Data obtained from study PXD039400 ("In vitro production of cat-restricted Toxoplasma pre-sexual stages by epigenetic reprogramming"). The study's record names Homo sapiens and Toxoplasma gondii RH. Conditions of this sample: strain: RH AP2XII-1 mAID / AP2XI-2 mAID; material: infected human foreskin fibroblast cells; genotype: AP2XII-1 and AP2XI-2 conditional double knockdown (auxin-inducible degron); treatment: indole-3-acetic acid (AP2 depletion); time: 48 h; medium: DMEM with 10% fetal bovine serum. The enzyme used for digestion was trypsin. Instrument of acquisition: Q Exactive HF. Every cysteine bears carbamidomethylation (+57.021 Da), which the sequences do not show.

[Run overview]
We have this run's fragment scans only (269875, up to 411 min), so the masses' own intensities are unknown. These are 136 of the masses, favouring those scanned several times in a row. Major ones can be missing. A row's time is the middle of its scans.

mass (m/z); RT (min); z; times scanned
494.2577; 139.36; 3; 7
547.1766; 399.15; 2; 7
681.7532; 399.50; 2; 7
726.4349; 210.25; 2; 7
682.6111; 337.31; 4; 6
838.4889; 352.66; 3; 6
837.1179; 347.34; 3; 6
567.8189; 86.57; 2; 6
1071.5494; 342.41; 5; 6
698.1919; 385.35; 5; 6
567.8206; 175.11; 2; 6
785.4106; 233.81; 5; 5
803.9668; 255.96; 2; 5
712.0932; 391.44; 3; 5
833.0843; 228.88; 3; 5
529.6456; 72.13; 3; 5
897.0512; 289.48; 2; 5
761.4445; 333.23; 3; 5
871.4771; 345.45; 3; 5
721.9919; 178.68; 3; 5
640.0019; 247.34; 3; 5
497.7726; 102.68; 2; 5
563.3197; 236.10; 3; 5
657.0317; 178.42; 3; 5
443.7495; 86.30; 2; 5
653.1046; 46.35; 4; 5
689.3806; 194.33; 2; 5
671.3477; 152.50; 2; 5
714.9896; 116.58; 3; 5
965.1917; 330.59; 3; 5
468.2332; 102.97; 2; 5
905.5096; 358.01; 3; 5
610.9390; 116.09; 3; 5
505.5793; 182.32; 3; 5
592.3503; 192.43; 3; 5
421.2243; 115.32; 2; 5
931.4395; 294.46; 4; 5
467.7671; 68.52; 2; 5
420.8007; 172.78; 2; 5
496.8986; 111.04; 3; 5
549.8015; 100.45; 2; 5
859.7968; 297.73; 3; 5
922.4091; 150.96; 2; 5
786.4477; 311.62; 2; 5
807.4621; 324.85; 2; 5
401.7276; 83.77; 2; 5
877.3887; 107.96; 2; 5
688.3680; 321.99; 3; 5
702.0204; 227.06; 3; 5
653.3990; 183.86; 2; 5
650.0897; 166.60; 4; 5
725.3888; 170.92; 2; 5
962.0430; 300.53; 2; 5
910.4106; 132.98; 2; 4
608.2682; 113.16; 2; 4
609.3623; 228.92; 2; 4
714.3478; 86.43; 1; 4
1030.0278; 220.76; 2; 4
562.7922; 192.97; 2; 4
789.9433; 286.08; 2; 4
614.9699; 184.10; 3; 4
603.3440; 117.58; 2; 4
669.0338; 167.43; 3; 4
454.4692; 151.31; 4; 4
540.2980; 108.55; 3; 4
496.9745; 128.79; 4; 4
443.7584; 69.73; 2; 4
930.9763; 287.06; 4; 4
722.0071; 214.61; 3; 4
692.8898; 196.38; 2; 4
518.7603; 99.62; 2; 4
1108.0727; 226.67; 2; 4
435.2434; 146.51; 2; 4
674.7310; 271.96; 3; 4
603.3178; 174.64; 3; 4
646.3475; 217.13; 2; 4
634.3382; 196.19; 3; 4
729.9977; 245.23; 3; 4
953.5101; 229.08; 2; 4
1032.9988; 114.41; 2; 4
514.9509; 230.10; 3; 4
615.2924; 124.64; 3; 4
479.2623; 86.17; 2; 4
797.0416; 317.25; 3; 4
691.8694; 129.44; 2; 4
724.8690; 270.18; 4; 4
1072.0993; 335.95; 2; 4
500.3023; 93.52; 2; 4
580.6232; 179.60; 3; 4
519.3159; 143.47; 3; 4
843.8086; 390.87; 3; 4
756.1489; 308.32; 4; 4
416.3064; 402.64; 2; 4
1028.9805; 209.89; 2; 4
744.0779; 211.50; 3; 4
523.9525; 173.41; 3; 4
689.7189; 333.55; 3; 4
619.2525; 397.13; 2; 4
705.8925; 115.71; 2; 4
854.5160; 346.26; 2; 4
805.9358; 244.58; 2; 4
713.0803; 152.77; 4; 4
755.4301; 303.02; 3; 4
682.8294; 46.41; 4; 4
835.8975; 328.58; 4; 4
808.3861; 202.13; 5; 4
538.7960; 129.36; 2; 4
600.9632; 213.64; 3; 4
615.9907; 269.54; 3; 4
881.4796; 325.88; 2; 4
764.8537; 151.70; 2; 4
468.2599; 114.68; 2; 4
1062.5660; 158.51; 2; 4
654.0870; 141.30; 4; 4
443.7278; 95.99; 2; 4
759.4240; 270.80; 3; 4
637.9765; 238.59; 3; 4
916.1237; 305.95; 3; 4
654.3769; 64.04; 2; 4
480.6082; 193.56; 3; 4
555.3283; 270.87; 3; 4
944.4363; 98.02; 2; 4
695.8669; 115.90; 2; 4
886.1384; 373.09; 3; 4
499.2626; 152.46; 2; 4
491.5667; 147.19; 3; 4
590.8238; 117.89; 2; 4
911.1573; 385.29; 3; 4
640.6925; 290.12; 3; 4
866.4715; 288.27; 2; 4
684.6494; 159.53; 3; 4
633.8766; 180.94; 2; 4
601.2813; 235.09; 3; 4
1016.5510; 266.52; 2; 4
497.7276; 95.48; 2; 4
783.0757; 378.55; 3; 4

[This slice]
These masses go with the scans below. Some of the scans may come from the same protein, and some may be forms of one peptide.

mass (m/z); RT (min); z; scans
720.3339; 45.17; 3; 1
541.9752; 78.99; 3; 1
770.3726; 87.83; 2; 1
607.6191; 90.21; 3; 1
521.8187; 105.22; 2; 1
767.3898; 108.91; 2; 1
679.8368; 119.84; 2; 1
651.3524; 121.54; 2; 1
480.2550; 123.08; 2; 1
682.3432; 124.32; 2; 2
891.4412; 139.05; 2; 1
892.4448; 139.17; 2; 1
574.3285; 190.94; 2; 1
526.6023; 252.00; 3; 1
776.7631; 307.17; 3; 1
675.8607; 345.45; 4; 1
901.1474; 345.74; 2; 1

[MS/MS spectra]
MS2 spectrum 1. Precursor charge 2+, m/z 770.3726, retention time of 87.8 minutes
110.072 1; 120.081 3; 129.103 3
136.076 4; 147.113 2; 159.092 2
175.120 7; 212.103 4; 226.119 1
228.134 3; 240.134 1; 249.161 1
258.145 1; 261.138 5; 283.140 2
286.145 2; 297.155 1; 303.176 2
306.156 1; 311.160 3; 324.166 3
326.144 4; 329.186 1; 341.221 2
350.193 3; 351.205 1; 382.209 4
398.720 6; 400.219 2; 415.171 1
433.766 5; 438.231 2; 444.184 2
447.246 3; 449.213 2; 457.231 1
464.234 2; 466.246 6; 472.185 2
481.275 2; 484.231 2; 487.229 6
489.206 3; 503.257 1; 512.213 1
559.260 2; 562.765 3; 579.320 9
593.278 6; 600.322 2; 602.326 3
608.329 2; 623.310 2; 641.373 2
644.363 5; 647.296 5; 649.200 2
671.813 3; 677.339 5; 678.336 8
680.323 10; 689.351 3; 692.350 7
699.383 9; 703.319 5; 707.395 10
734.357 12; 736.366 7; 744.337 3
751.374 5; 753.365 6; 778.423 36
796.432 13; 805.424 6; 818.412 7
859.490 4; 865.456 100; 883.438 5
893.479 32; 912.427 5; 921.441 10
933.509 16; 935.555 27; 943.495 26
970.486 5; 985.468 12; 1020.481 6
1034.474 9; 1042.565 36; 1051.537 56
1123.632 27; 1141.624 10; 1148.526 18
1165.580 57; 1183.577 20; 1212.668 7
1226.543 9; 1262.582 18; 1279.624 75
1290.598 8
Fragment matches: y1 +R 175.120, y2 +Q 303.176, y3 +Y 466.246, y6 +AQL 778.423, y7 +S 865.456, y8 +W 1051.537, y9 +N 1165.580, y10 +N 1279.624, y3-NH3 449.213, y11-NH3(2+) 680.323, b4-NH3 472.185, int(PN) 212.103, int(PNN) 326.144, int(SAQL) 400.219, int(NNW) 415.171, Imm-Y 136.076, Imm-W 159.092
Leading candidate: YPNNWSAQLYQR
Confidence: high, 99%
Protein: Cullin family protein (TGRH88_014150, A0A7J6KD56, Toxoplasma gondii)

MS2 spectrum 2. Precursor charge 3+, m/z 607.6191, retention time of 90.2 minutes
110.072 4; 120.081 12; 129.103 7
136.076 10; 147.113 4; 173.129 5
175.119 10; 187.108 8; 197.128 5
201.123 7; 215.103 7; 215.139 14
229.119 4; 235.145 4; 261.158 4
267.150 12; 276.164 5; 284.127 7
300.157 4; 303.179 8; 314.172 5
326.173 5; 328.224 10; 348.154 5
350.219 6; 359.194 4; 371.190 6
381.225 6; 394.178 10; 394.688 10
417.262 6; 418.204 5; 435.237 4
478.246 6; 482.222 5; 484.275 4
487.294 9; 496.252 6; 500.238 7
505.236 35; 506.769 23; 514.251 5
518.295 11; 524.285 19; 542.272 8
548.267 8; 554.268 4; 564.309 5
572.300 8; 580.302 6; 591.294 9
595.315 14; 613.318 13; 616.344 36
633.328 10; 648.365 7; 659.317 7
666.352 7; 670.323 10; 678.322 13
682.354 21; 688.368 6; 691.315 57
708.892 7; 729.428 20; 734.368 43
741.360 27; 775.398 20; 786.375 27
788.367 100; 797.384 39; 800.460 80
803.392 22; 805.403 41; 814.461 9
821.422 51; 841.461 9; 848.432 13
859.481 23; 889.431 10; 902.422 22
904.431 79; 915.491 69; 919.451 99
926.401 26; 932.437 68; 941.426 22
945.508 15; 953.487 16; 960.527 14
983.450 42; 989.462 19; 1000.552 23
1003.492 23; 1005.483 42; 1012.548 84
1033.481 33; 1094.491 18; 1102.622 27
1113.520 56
Fragment matches: y1 +R 175.119, y3 +AG 303.179, y4 +D 418.204, y5 +S 505.236, y6 +W 691.315, y7 +P 788.367, y7(2+) 394.688, y8 +T 889.431, b2 +LF 261.158, b3 +R 417.262, b6 +PCE 803.392, b7 +E 932.437, b8 +T 1033.481, b6-NH3 786.375, b9-NH3 1113.520, a6 775.398, a7 904.431, a8 1005.483, Imm-F 120.081
Leading candidate: LFRPCEETPWSDAGR
Confidence: high, 99%
Protein: Cullin family protein (TGRH88_014150, A0A7J6KD56, Toxoplasma gondii)

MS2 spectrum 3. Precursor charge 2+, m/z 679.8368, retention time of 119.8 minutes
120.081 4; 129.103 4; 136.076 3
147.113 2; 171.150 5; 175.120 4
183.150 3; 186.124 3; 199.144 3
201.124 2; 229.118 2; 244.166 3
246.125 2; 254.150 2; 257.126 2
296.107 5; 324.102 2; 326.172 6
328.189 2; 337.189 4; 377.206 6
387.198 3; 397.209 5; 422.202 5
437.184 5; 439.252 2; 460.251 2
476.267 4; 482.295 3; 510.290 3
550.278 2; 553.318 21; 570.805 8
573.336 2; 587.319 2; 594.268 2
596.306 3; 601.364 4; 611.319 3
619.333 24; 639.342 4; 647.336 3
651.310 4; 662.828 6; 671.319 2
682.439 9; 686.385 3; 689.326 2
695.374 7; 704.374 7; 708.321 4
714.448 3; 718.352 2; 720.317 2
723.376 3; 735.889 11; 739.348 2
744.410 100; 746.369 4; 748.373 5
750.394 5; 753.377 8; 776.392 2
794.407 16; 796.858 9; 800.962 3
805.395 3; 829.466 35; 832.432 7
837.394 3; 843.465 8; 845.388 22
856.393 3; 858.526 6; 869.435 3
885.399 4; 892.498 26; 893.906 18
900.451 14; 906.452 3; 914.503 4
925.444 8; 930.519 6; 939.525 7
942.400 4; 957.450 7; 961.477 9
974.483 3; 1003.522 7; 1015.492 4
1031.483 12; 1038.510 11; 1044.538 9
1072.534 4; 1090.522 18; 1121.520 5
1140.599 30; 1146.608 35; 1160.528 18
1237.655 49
Fragment matches: y1 +K 147.113, y3 +TE 377.206, y4 +V 476.267, y5 +Y 639.342, y6 +N 753.377, y7 +F 900.451, y8 +M 1031.483, y9 +E 1160.528, b2 +VV 199.144, b3 +E 328.189, y1-H2O 129.103, a2 171.150, precursor-NH3(2+) 671.319, Imm-F 120.081, Imm-Y 136.076
Leading candidate: VVEMFNYVTEK
Confidence: fairly high, 90%
Protein: Cullin family protein (TGRH88_014150, A0A7J6KD56, Toxoplasma gondii)

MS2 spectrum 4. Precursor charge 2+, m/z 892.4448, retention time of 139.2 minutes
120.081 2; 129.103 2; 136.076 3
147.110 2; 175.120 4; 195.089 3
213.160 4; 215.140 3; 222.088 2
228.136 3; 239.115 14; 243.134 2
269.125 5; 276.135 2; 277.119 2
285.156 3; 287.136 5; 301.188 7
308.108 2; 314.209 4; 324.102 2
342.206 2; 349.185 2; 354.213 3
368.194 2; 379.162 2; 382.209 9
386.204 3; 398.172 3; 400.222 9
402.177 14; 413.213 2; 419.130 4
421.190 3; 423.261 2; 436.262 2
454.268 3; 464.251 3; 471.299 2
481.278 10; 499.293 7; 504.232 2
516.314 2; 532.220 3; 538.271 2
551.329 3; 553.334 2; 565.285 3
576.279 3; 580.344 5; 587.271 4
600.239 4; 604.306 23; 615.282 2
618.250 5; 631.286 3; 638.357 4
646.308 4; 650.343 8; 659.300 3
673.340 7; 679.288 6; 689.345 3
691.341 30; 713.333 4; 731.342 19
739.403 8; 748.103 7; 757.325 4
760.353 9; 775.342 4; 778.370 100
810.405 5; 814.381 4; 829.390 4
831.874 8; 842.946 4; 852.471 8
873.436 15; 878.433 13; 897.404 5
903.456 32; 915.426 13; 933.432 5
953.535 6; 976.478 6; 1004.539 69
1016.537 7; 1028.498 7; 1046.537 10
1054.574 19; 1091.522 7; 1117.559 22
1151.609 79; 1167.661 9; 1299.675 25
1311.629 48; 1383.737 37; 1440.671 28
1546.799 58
Fragment matches: y1 +R 175.120, y3 +SS 349.185, y6 +PAS 604.306, y7 +S 691.341, y8 +S 778.370, y10 +LL 1004.539, y11 +F 1151.609, y12 +C 1311.629, y13 +E 1440.671, b2 +VL 213.160, b3 +E 342.206, b5 +EC 631.286, y6-NH3 587.271, y8-H2O 760.353, y9-H2O 873.436, a3 314.209, int(LE-CO) 215.140, int(LE) 243.134, int(CF) 308.108, int(CFL) 421.190, Imm-F 120.081
Leading candidate: VLEECFLLSSPASSSR selected as M+2
Confidence: high, 99%
Protein: Cullin family protein (TGRH88_014150, A0A7J6KD56, Toxoplasma gondii)

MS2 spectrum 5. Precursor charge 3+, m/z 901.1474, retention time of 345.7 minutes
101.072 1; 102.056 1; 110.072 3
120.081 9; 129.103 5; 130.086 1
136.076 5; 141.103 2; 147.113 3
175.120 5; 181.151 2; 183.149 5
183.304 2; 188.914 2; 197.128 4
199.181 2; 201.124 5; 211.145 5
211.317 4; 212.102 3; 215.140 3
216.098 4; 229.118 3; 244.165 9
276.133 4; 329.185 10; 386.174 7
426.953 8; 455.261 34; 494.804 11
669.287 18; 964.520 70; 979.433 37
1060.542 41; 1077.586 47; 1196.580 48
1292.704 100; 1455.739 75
Fragment matches: y1 +K 147.113, y2 +P 244.165, y4 +PN 455.261, y8 964.520, y11 +SQL 1292.704, b10 1196.580, y1-H2O 129.103, y1-NH3 130.086, int(LS) 201.124, int(PN) 212.102, int(SQ) 216.098, int(EV) 229.118, int(LSQ) 329.185, Imm-Q 101.072, Imm-E 102.056, Imm-H 110.072, Imm-F 120.081
Leading candidate: TM(+15.99)QHQQLLAEVLSQLSFFKPNPK selected as M+1
Confidence: fairly high, 90%
Protein: Cullin family protein (TGRH88_014150, A0A7J6KD56, Toxoplasma gondii)

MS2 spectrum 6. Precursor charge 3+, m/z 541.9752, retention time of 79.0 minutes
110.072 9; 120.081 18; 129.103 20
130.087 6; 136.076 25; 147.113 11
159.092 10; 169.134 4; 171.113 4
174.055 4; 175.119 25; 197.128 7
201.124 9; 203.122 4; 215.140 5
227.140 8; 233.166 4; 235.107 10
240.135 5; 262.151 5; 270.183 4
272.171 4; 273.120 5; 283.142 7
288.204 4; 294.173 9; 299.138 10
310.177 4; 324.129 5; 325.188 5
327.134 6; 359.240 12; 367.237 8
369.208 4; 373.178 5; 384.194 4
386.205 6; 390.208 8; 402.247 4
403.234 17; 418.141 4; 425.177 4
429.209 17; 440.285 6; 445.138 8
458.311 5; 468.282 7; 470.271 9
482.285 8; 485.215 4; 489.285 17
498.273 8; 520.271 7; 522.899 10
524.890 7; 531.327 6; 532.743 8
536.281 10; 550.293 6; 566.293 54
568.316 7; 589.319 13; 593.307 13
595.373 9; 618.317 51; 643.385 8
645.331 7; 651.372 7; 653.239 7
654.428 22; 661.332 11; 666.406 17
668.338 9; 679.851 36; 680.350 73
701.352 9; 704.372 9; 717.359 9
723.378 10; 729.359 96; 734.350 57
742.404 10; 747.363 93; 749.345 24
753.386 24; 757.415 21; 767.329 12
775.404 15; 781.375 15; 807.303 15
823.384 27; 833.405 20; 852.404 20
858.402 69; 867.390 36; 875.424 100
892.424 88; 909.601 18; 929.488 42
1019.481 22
Fragment matches: y1 +R 175.119, y2 +S 262.151, y3 +Q 390.208, y4 +V 489.285, y5 +E 618.317, y6 +E 747.363, y7 +Q 875.424, y9(2+) +PV 536.281, b10(2+) 568.316, y3-NH3 373.178, y6-H2O 729.359, y7-NH3 858.402, y7-H2O(2+) 429.209, b3-H2O(2+) 169.134, int(PVQ) 325.188, int(KIPT) 440.285
Leading candidate: IKIPTPVQEEVQSR
Confidence: high, 99%
Protein: Cullin family protein (TGRH88_014150, A0A7J6KD56, Toxoplasma gondii)

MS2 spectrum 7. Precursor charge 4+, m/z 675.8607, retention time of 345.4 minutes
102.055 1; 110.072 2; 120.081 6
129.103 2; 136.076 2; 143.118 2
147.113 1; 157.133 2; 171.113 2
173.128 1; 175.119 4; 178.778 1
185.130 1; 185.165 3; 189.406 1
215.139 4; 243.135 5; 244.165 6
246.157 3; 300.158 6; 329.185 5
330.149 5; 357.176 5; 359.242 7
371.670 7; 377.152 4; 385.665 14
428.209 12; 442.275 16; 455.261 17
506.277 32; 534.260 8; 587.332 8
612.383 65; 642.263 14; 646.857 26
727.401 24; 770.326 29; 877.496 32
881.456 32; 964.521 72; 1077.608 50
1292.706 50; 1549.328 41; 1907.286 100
Fragment matches: y1 +K 147.113, y2 +P 244.165, y4 +PN 455.261, y7 +FFK 877.496, y8 +S 964.521, y9 +L 1077.608, y11 +SQ 1292.706, y11(2+) 646.857, b3 +TM(+15.99)Q 377.152, b5 +HQ 642.263, b6 +Q 770.326, b6(2+) 385.665, b9(2+) +LLA 534.260, y1-H2O 129.103, int(LA-CO) 157.133, int(LA) 185.130, int(AEV) 300.158, Imm-E 102.055, Imm-H 110.072, Imm-F 120.081
Leading candidate: TM(+15.99)QHQQLLAEVLSQLSFFKPNPK
Confidence: high, 99%
Protein: Cullin family protein (TGRH88_014150, A0A7J6KD56, Toxoplasma gondii)

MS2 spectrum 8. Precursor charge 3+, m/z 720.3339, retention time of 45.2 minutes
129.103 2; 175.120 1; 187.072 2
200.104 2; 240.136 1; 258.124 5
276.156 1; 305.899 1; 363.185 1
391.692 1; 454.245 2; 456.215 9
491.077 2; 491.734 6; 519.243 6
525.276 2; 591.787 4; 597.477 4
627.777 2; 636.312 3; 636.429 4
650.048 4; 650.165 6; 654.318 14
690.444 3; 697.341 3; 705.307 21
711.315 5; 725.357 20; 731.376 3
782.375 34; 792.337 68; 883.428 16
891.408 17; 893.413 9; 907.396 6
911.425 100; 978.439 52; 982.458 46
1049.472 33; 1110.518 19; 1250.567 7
Fragment matches: y2 +EK 276.156, y4 +NE 519.243, y6 +GE 705.307, y7 +S 792.337, y8 +V 891.408, y9 +S 978.439, y10 +A 1049.472, b4 454.245, b5 +A 525.276, b6 +E 654.318, b7 +A 725.357, b7(2+) 363.185, b8 +G 782.375, b8(2+) 391.692, b9 +E 911.425, b9(2+) 456.215, b10 +A 982.458, b10(2+) 491.734, b11 +Q 1110.518, y1-H2O 129.103, b6-H2O 636.312, b9-H2O 893.413, b13-H2O 1250.567, a9 883.428, int(GE) 187.072, int(AQ) 200.104
Leading candidate: RPAEAEAGEAQASVSGENEEK
Confidence: high, 99%
Protein: Cullin family protein (TGRH88_014150, A0A7J6KD56, Toxoplasma gondii)

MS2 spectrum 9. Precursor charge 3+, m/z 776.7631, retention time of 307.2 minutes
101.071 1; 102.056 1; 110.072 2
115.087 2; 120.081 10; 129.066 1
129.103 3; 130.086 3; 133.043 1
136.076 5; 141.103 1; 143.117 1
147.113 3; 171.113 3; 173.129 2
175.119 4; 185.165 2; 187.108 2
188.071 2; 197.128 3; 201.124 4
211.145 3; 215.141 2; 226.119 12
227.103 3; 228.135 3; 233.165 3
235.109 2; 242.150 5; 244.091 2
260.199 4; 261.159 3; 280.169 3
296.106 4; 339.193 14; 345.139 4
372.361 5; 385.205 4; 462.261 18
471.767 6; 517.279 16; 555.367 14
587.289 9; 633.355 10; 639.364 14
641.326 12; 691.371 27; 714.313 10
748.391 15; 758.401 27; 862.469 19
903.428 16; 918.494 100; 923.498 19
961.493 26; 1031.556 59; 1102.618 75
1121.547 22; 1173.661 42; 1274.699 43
Fragment matches: y1 +K 147.113, y6 633.355, y7 +D 748.391, y9 +GL 918.494, y10 +L 1031.556, y11 +A 1102.618, y12 +A 1173.661, y13 +T 1274.699, y1-H2O 129.103, y1-NH3 130.086, y4-H2O(2+) 215.141, b9-H2O 923.498, a2 187.108, int(LG-CO) 143.117, int(LG) 171.113, int(LS-CO) 173.129, int(LS) 201.124, int(PQ) 226.119, int(QL) 242.150, Imm-Q 101.071
Leading candidate: VDPQLSLSTITAALGLDDATAKK
Confidence: fairly high, 90%
Protein: Cullin family protein (TGRH88_014150, A0A7J6KD56, Toxoplasma gondii)

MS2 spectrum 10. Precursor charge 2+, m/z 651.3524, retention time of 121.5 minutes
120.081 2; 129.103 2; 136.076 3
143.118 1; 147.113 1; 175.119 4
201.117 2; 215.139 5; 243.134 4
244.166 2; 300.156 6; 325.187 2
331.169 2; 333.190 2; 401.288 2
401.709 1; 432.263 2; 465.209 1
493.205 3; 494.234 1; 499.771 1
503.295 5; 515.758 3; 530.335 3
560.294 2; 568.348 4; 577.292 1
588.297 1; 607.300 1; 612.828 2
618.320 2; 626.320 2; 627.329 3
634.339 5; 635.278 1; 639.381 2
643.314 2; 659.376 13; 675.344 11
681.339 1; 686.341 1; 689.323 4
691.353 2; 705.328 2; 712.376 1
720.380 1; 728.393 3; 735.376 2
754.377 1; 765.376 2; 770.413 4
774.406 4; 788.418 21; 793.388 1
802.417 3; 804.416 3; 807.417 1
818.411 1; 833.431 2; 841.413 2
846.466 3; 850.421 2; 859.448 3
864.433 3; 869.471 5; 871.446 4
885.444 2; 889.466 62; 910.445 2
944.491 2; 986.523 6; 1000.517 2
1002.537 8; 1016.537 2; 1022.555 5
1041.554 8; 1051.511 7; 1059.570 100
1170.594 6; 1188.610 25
Fragment matches: y1 +R 175.119, y3 +LL 401.288, y4 +E 530.335, y5 +E 659.376, y6 +E 788.418, y7 +T 889.466, y9 +GL 1059.570, y10 +E 1188.610, b2 +LE 243.134, b3 +G 300.156, y6-H2O 770.413, y7-H2O 871.446, y9-H2O 1041.554, y10-H2O 1170.594, a2 215.139
Leading candidate: LEGLTEEELLR
Confidence: high, 99%
Protein: Cullin family protein (TGRH88_014150, A0A7J6KD56, Toxoplasma gondii)

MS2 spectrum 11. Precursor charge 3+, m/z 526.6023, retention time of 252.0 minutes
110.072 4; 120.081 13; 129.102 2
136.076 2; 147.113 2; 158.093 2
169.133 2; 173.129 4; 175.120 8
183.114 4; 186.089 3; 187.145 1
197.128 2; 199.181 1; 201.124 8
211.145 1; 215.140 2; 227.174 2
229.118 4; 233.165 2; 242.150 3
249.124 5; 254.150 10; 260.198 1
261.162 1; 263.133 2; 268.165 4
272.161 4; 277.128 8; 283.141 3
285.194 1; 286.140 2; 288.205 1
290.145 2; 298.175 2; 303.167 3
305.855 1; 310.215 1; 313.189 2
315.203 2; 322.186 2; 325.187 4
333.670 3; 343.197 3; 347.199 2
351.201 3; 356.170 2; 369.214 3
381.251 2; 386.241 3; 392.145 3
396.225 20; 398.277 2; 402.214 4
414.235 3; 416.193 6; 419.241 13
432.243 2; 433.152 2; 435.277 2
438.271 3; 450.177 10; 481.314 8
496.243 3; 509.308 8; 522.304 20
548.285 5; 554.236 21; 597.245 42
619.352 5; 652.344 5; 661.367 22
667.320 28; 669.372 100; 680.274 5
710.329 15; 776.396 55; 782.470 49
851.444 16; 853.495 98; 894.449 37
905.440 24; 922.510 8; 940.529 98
Fragment matches: y1 +R 175.120, y2 +D 290.145, y3 +C 450.177, y4 +F 597.245, y5 +I 710.329, y7 +LA 894.449, y1-NH3 158.093, y3-NH3 433.152, b4-H2O 416.193, b5-NH3 554.236, b5-H2O(2+) 277.128, b6-NH3 667.320, b6-H2O(2+) 333.670, b8-NH3 851.444, int(AHL) 322.186, int(FAH) 356.170, Imm-H 110.072, Imm-F 120.081
Leading candidate: QSFAHLLAIFCDR
Confidence: fairly high, 95%
Protein: Cullin family protein (TGRH88_014150, A0A7J6KD56, Toxoplasma gondii)

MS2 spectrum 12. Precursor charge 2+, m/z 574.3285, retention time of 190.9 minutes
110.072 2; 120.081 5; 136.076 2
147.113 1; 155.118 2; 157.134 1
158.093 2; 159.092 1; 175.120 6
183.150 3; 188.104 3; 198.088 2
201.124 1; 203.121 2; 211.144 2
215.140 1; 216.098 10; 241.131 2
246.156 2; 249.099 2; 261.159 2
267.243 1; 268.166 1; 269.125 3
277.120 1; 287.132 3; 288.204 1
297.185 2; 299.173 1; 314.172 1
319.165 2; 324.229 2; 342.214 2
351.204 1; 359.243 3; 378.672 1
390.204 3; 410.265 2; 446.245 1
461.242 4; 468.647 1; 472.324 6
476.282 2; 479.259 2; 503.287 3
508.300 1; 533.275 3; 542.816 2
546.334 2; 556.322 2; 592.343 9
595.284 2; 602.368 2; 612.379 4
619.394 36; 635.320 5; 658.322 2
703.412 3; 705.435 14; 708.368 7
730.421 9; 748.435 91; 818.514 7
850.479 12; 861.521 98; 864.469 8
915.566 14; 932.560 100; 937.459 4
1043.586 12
Fragment matches: y1 +R 175.120, y2 +A 246.156, y3 +L 359.243, y4 +L 472.324, y5 +F 619.394, y6 +E 748.435, y7 +I 861.521, y8 +A 932.560, b2 +NT 216.098, b3 +A 287.132, y1-NH3 158.093, y3-NH3 342.214, y5-NH3 602.368, y6-H2O 730.421, y9-H2O(2+) 508.300, b2-H2O 198.088, b3-H2O 269.125, b6-H2O 658.322, a2 188.104, int(FL) 261.159, int(EF) 277.120, int(AIE) 314.172, int(IEF) 390.204, int(AIEF) 461.242, int(IEFL) 503.287, Imm-F 120.081
Leading candidate: NTAIEFLLAR
Confidence: high, 99%
Protein: Cullin family protein (TGRH88_014150, A0A7J6KD56, Toxoplasma gondii)

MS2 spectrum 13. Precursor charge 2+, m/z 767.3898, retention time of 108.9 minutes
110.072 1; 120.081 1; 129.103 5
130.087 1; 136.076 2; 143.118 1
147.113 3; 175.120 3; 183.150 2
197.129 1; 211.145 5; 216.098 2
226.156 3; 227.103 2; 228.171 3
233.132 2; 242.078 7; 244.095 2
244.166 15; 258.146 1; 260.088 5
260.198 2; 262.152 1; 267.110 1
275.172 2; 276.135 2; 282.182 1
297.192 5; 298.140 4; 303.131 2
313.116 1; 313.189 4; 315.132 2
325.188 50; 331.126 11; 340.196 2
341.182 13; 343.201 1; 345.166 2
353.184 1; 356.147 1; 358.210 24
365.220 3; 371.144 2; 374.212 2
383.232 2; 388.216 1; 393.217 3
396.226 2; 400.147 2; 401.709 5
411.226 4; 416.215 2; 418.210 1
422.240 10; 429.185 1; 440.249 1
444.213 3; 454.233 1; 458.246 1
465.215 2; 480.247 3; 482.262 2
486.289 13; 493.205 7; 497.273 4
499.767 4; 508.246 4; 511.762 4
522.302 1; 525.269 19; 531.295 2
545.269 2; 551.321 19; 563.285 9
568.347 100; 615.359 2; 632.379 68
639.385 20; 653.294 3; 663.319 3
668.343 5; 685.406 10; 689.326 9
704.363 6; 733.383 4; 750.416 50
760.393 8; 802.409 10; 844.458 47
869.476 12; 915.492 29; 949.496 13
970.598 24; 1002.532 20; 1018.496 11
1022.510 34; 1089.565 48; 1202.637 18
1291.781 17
Fragment matches: y1 +K 147.113, y2 +Q 275.172, y3 +F 422.240, y5 +PL 632.379, y7 +PD 844.458, y8 +A 915.492, y8(2+) 458.246, y9 +S 1002.532, y10 +S 1089.565, y11 +L 1202.637, b3 +DSG 260.088, b4 +A 331.126, b5 +L 444.213, y1-H2O 129.103, y1-NH3 130.087, y2-NH3 258.146, y5-NH3 615.359, b3-H2O 242.078, b4-H2O 313.116, a4 303.131, a5 416.215, int(SGA) 216.098, Imm-F 120.081
Leading candidate: DSGALSSAPDPLFQK selected as M+1
Confidence: high, 99%
Protein: Cullin family protein (TGRH88_014150, A0A7J6KD56, Toxoplasma gondii)

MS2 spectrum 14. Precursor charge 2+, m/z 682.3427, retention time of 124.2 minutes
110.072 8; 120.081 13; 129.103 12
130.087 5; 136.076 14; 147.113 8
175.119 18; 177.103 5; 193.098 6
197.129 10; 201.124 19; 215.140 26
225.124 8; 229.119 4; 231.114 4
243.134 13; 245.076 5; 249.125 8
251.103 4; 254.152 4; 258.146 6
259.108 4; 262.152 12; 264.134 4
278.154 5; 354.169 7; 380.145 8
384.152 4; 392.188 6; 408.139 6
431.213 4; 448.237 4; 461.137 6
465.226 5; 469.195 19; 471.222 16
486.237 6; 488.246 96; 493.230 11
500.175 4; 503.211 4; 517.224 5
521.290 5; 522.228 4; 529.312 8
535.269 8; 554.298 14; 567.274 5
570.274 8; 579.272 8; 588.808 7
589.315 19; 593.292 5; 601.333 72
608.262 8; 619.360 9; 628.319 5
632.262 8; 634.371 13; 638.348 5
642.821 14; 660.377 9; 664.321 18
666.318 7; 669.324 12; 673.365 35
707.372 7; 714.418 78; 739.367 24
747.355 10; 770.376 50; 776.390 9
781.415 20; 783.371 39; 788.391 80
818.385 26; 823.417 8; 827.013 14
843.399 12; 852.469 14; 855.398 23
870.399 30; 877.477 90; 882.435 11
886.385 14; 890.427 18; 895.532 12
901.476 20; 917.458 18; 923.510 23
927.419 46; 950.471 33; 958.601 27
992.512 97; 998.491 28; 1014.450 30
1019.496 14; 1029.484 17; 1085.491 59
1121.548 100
Fragment matches: y1 +R 175.119, y2 +S 262.152, y4 +PE 488.246, y5 +L 601.333, y6 +L 714.418, y7 +Y 877.477, y8 +D 992.512, y9 +E 1121.548, b2 +EL 243.134, y4-NH3 471.222, b2-H2O 225.124, b3-H2O 354.169, b4-H2O 469.195, b5-H2O 632.262, a2 215.140, int(EDY) 408.139, Imm-Y 136.076
Leading candidate: ELEDYLLPESR
Confidence: high, 99%
Protein: Cullin family protein (TGRH88_014150, A0A7J6KD56, Toxoplasma gondii)

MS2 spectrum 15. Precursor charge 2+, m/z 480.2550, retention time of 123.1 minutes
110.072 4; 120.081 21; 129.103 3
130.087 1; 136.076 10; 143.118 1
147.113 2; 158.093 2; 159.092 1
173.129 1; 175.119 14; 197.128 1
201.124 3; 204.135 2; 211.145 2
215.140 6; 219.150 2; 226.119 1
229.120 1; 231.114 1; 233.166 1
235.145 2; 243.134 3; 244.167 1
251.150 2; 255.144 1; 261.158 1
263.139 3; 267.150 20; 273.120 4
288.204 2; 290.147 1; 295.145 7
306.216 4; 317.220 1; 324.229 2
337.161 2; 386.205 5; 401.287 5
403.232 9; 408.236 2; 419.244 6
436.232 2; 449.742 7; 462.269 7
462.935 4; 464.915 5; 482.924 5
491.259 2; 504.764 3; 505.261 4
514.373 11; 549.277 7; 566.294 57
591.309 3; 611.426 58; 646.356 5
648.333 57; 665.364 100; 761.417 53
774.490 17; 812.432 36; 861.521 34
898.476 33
Fragment matches: y1 +R 175.119, y2 +D 290.147, y3 +L 403.232, y4 +Y 566.294, y5 +V 665.364, y6 +F 812.432, b2 +FF 295.145, y1-NH3 158.093, y2-NH3 273.120, y3-NH3 386.205, y5-NH3 648.333, a2 267.150, int(LD-CO) 201.124, int(LD) 229.120, int(VY-CO) 235.145, int(VY) 263.139, Imm-F 120.081, Imm-Y 136.076
Leading candidate: FFVYLDR
Confidence: high, 99%
Protein: Cullin family protein (TGRH88_014150, A0A7J6KD56, Toxoplasma gondii)
Looks chimeric with: VSYPLLIR (2+, m/z 480.80): y2 288.204, y3 401.287, y4 514.373, y5 611.426, y6 774.490, y7 861.521

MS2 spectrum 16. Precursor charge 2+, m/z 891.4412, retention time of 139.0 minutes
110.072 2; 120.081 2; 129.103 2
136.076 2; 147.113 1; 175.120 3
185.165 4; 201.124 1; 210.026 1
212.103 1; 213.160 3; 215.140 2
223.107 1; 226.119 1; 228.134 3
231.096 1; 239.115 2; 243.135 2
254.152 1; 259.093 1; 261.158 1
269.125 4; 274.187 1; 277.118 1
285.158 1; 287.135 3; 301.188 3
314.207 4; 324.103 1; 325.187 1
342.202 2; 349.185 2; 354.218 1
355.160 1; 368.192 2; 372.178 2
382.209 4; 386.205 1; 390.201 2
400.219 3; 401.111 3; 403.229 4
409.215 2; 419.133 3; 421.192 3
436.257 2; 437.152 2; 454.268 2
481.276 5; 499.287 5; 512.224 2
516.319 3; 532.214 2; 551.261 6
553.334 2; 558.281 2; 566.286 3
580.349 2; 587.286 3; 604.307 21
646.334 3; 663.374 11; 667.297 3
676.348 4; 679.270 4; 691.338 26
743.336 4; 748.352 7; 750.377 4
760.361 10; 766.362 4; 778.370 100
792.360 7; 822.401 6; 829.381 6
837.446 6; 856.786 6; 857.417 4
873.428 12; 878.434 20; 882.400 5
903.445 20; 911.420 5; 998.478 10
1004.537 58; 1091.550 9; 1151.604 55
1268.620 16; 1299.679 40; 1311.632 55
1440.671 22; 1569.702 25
Fragment matches: y1 +R 175.120, y3 +SS 349.185, y6 +PAS 604.307, y7 +S 691.338, y8 +S 778.370, y10 +LL 1004.537, y11 +F 1151.604, y12 +C 1311.632, y13 +E 1440.671, y14 +E 1569.702, b2 +VL 213.160, b3 +E 342.202, b9 1091.550, y6-NH3 587.286, y8-H2O 760.361, b7-H2O 873.428, a2 185.165, a3 314.207, int(LS) 201.124, int(LE-CO) 215.140, int(EE-CO) 231.096, int(LE) 243.135, int(EE) 259.093, int(FL) 261.158, int(LEE) 372.178, int(CFL) 421.192, int(ECF) 437.152, Imm-F 120.081
Leading candidate: VLEECFLLSSPASSSR
Confidence: high, 99%
Protein: Cullin family protein (TGRH88_014150, A0A7J6KD56, Toxoplasma gondii)

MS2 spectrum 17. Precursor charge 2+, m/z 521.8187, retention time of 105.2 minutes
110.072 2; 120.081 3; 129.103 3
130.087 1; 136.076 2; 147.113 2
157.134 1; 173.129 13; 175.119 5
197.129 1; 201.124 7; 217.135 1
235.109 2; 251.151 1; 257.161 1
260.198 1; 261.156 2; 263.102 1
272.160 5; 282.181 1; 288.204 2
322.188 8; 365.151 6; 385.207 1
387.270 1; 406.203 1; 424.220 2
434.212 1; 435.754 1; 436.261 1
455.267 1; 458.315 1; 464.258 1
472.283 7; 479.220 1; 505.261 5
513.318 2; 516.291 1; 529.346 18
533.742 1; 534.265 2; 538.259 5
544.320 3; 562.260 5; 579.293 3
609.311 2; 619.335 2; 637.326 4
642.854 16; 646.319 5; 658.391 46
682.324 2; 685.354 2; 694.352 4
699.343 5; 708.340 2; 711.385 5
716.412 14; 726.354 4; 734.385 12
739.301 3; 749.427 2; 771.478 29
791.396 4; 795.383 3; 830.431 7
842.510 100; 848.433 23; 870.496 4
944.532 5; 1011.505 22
Fragment matches: y1 +R 175.119, y3 +IV 387.270, y4 +A 458.315, y5 +A 529.346, y6 +E 658.391, y7 +I 771.478, y8 +A 842.510, b2 +SI 201.124, b3 +A 272.160, y2-NH3 257.161, a2 173.129, int(AIEA) 385.207
Leading candidate: SIAIEAAIVR
Confidence: high, 99%
Protein: Cullin family protein (TGRH88_014150, A0A7J6KD56, Toxoplasma gondii)
Looks chimeric with: QIHAEFTPVTDFR (3+, m/z 520.93): y2 322.188, y4 538.259, b5 579.293, b6 726.354, y6 734.385

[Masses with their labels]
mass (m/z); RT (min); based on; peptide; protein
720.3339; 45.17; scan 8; RPAEAEAGEAQASVSGENEEK; Cullin family protein (A0A7J6KD56)
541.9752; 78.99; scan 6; IKIPTPVQEEVQSR; Cullin family protein (A0A7J6KD56)
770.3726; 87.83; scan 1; YPNNWSAQLYQR; Cullin family protein (A0A7J6KD56)
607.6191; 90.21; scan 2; LFRPCEETPWSDAGR; Cullin family protein (A0A7J6KD56)
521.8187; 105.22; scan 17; SIAIEAAIVR; Cullin family protein (A0A7J6KD56)
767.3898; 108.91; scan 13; DSGALSSAPDPLFQK selected as M+1; Cullin family protein (A0A7J6KD56)
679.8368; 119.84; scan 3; VVEMFNYVTEK; Cullin family protein (A0A7J6KD56)
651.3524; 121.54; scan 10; LEGLTEEELLR; Cullin family protein (A0A7J6KD56)
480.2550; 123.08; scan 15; FFVYLDR; Cullin family protein (A0A7J6KD56)
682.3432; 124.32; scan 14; ELEDYLLPESR; Cullin family protein (A0A7J6KD56)
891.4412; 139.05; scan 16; VLEECFLLSSPASSSR; Cullin family protein (A0A7J6KD56)
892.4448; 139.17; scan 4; VLEECFLLSSPASSSR selected as M+2; Cullin family protein (A0A7J6KD56)
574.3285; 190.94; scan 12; NTAIEFLLAR; Cullin family protein (A0A7J6KD56)
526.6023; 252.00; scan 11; QSFAHLLAIFCDR; Cullin family protein (A0A7J6KD56)
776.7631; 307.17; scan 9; VDPQLSLSTITAALGLDDATAKK; Cullin family protein (A0A7J6KD56)
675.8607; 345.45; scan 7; TM(+15.99)QHQQLLAEVLSQLSFFKPNPK; Cullin family protein (A0A7J6KD56)
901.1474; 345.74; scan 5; TM(+15.99)QHQQLLAEVLSQLSFFKPNPK selected as M+1; Cullin family protein (A0A7J6KD56)

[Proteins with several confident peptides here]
- Scans 1, 2, 3, 4, 5, 6, 7, 8, 9, 10, 11, 12, 13, 14, 15, 16 and 17: 15 peptides of Cullin family protein (TGRH88_014150, A0A7J6KD56, Toxoplasma gondii). These scans cover residues 114-125, 142-152, 171-177, 251-261, 327-336, 433-448, 459-488, 505-517, 538-548, 621-641, 772-794, 828-841, 849-858 and 865-887 of its 916 residues.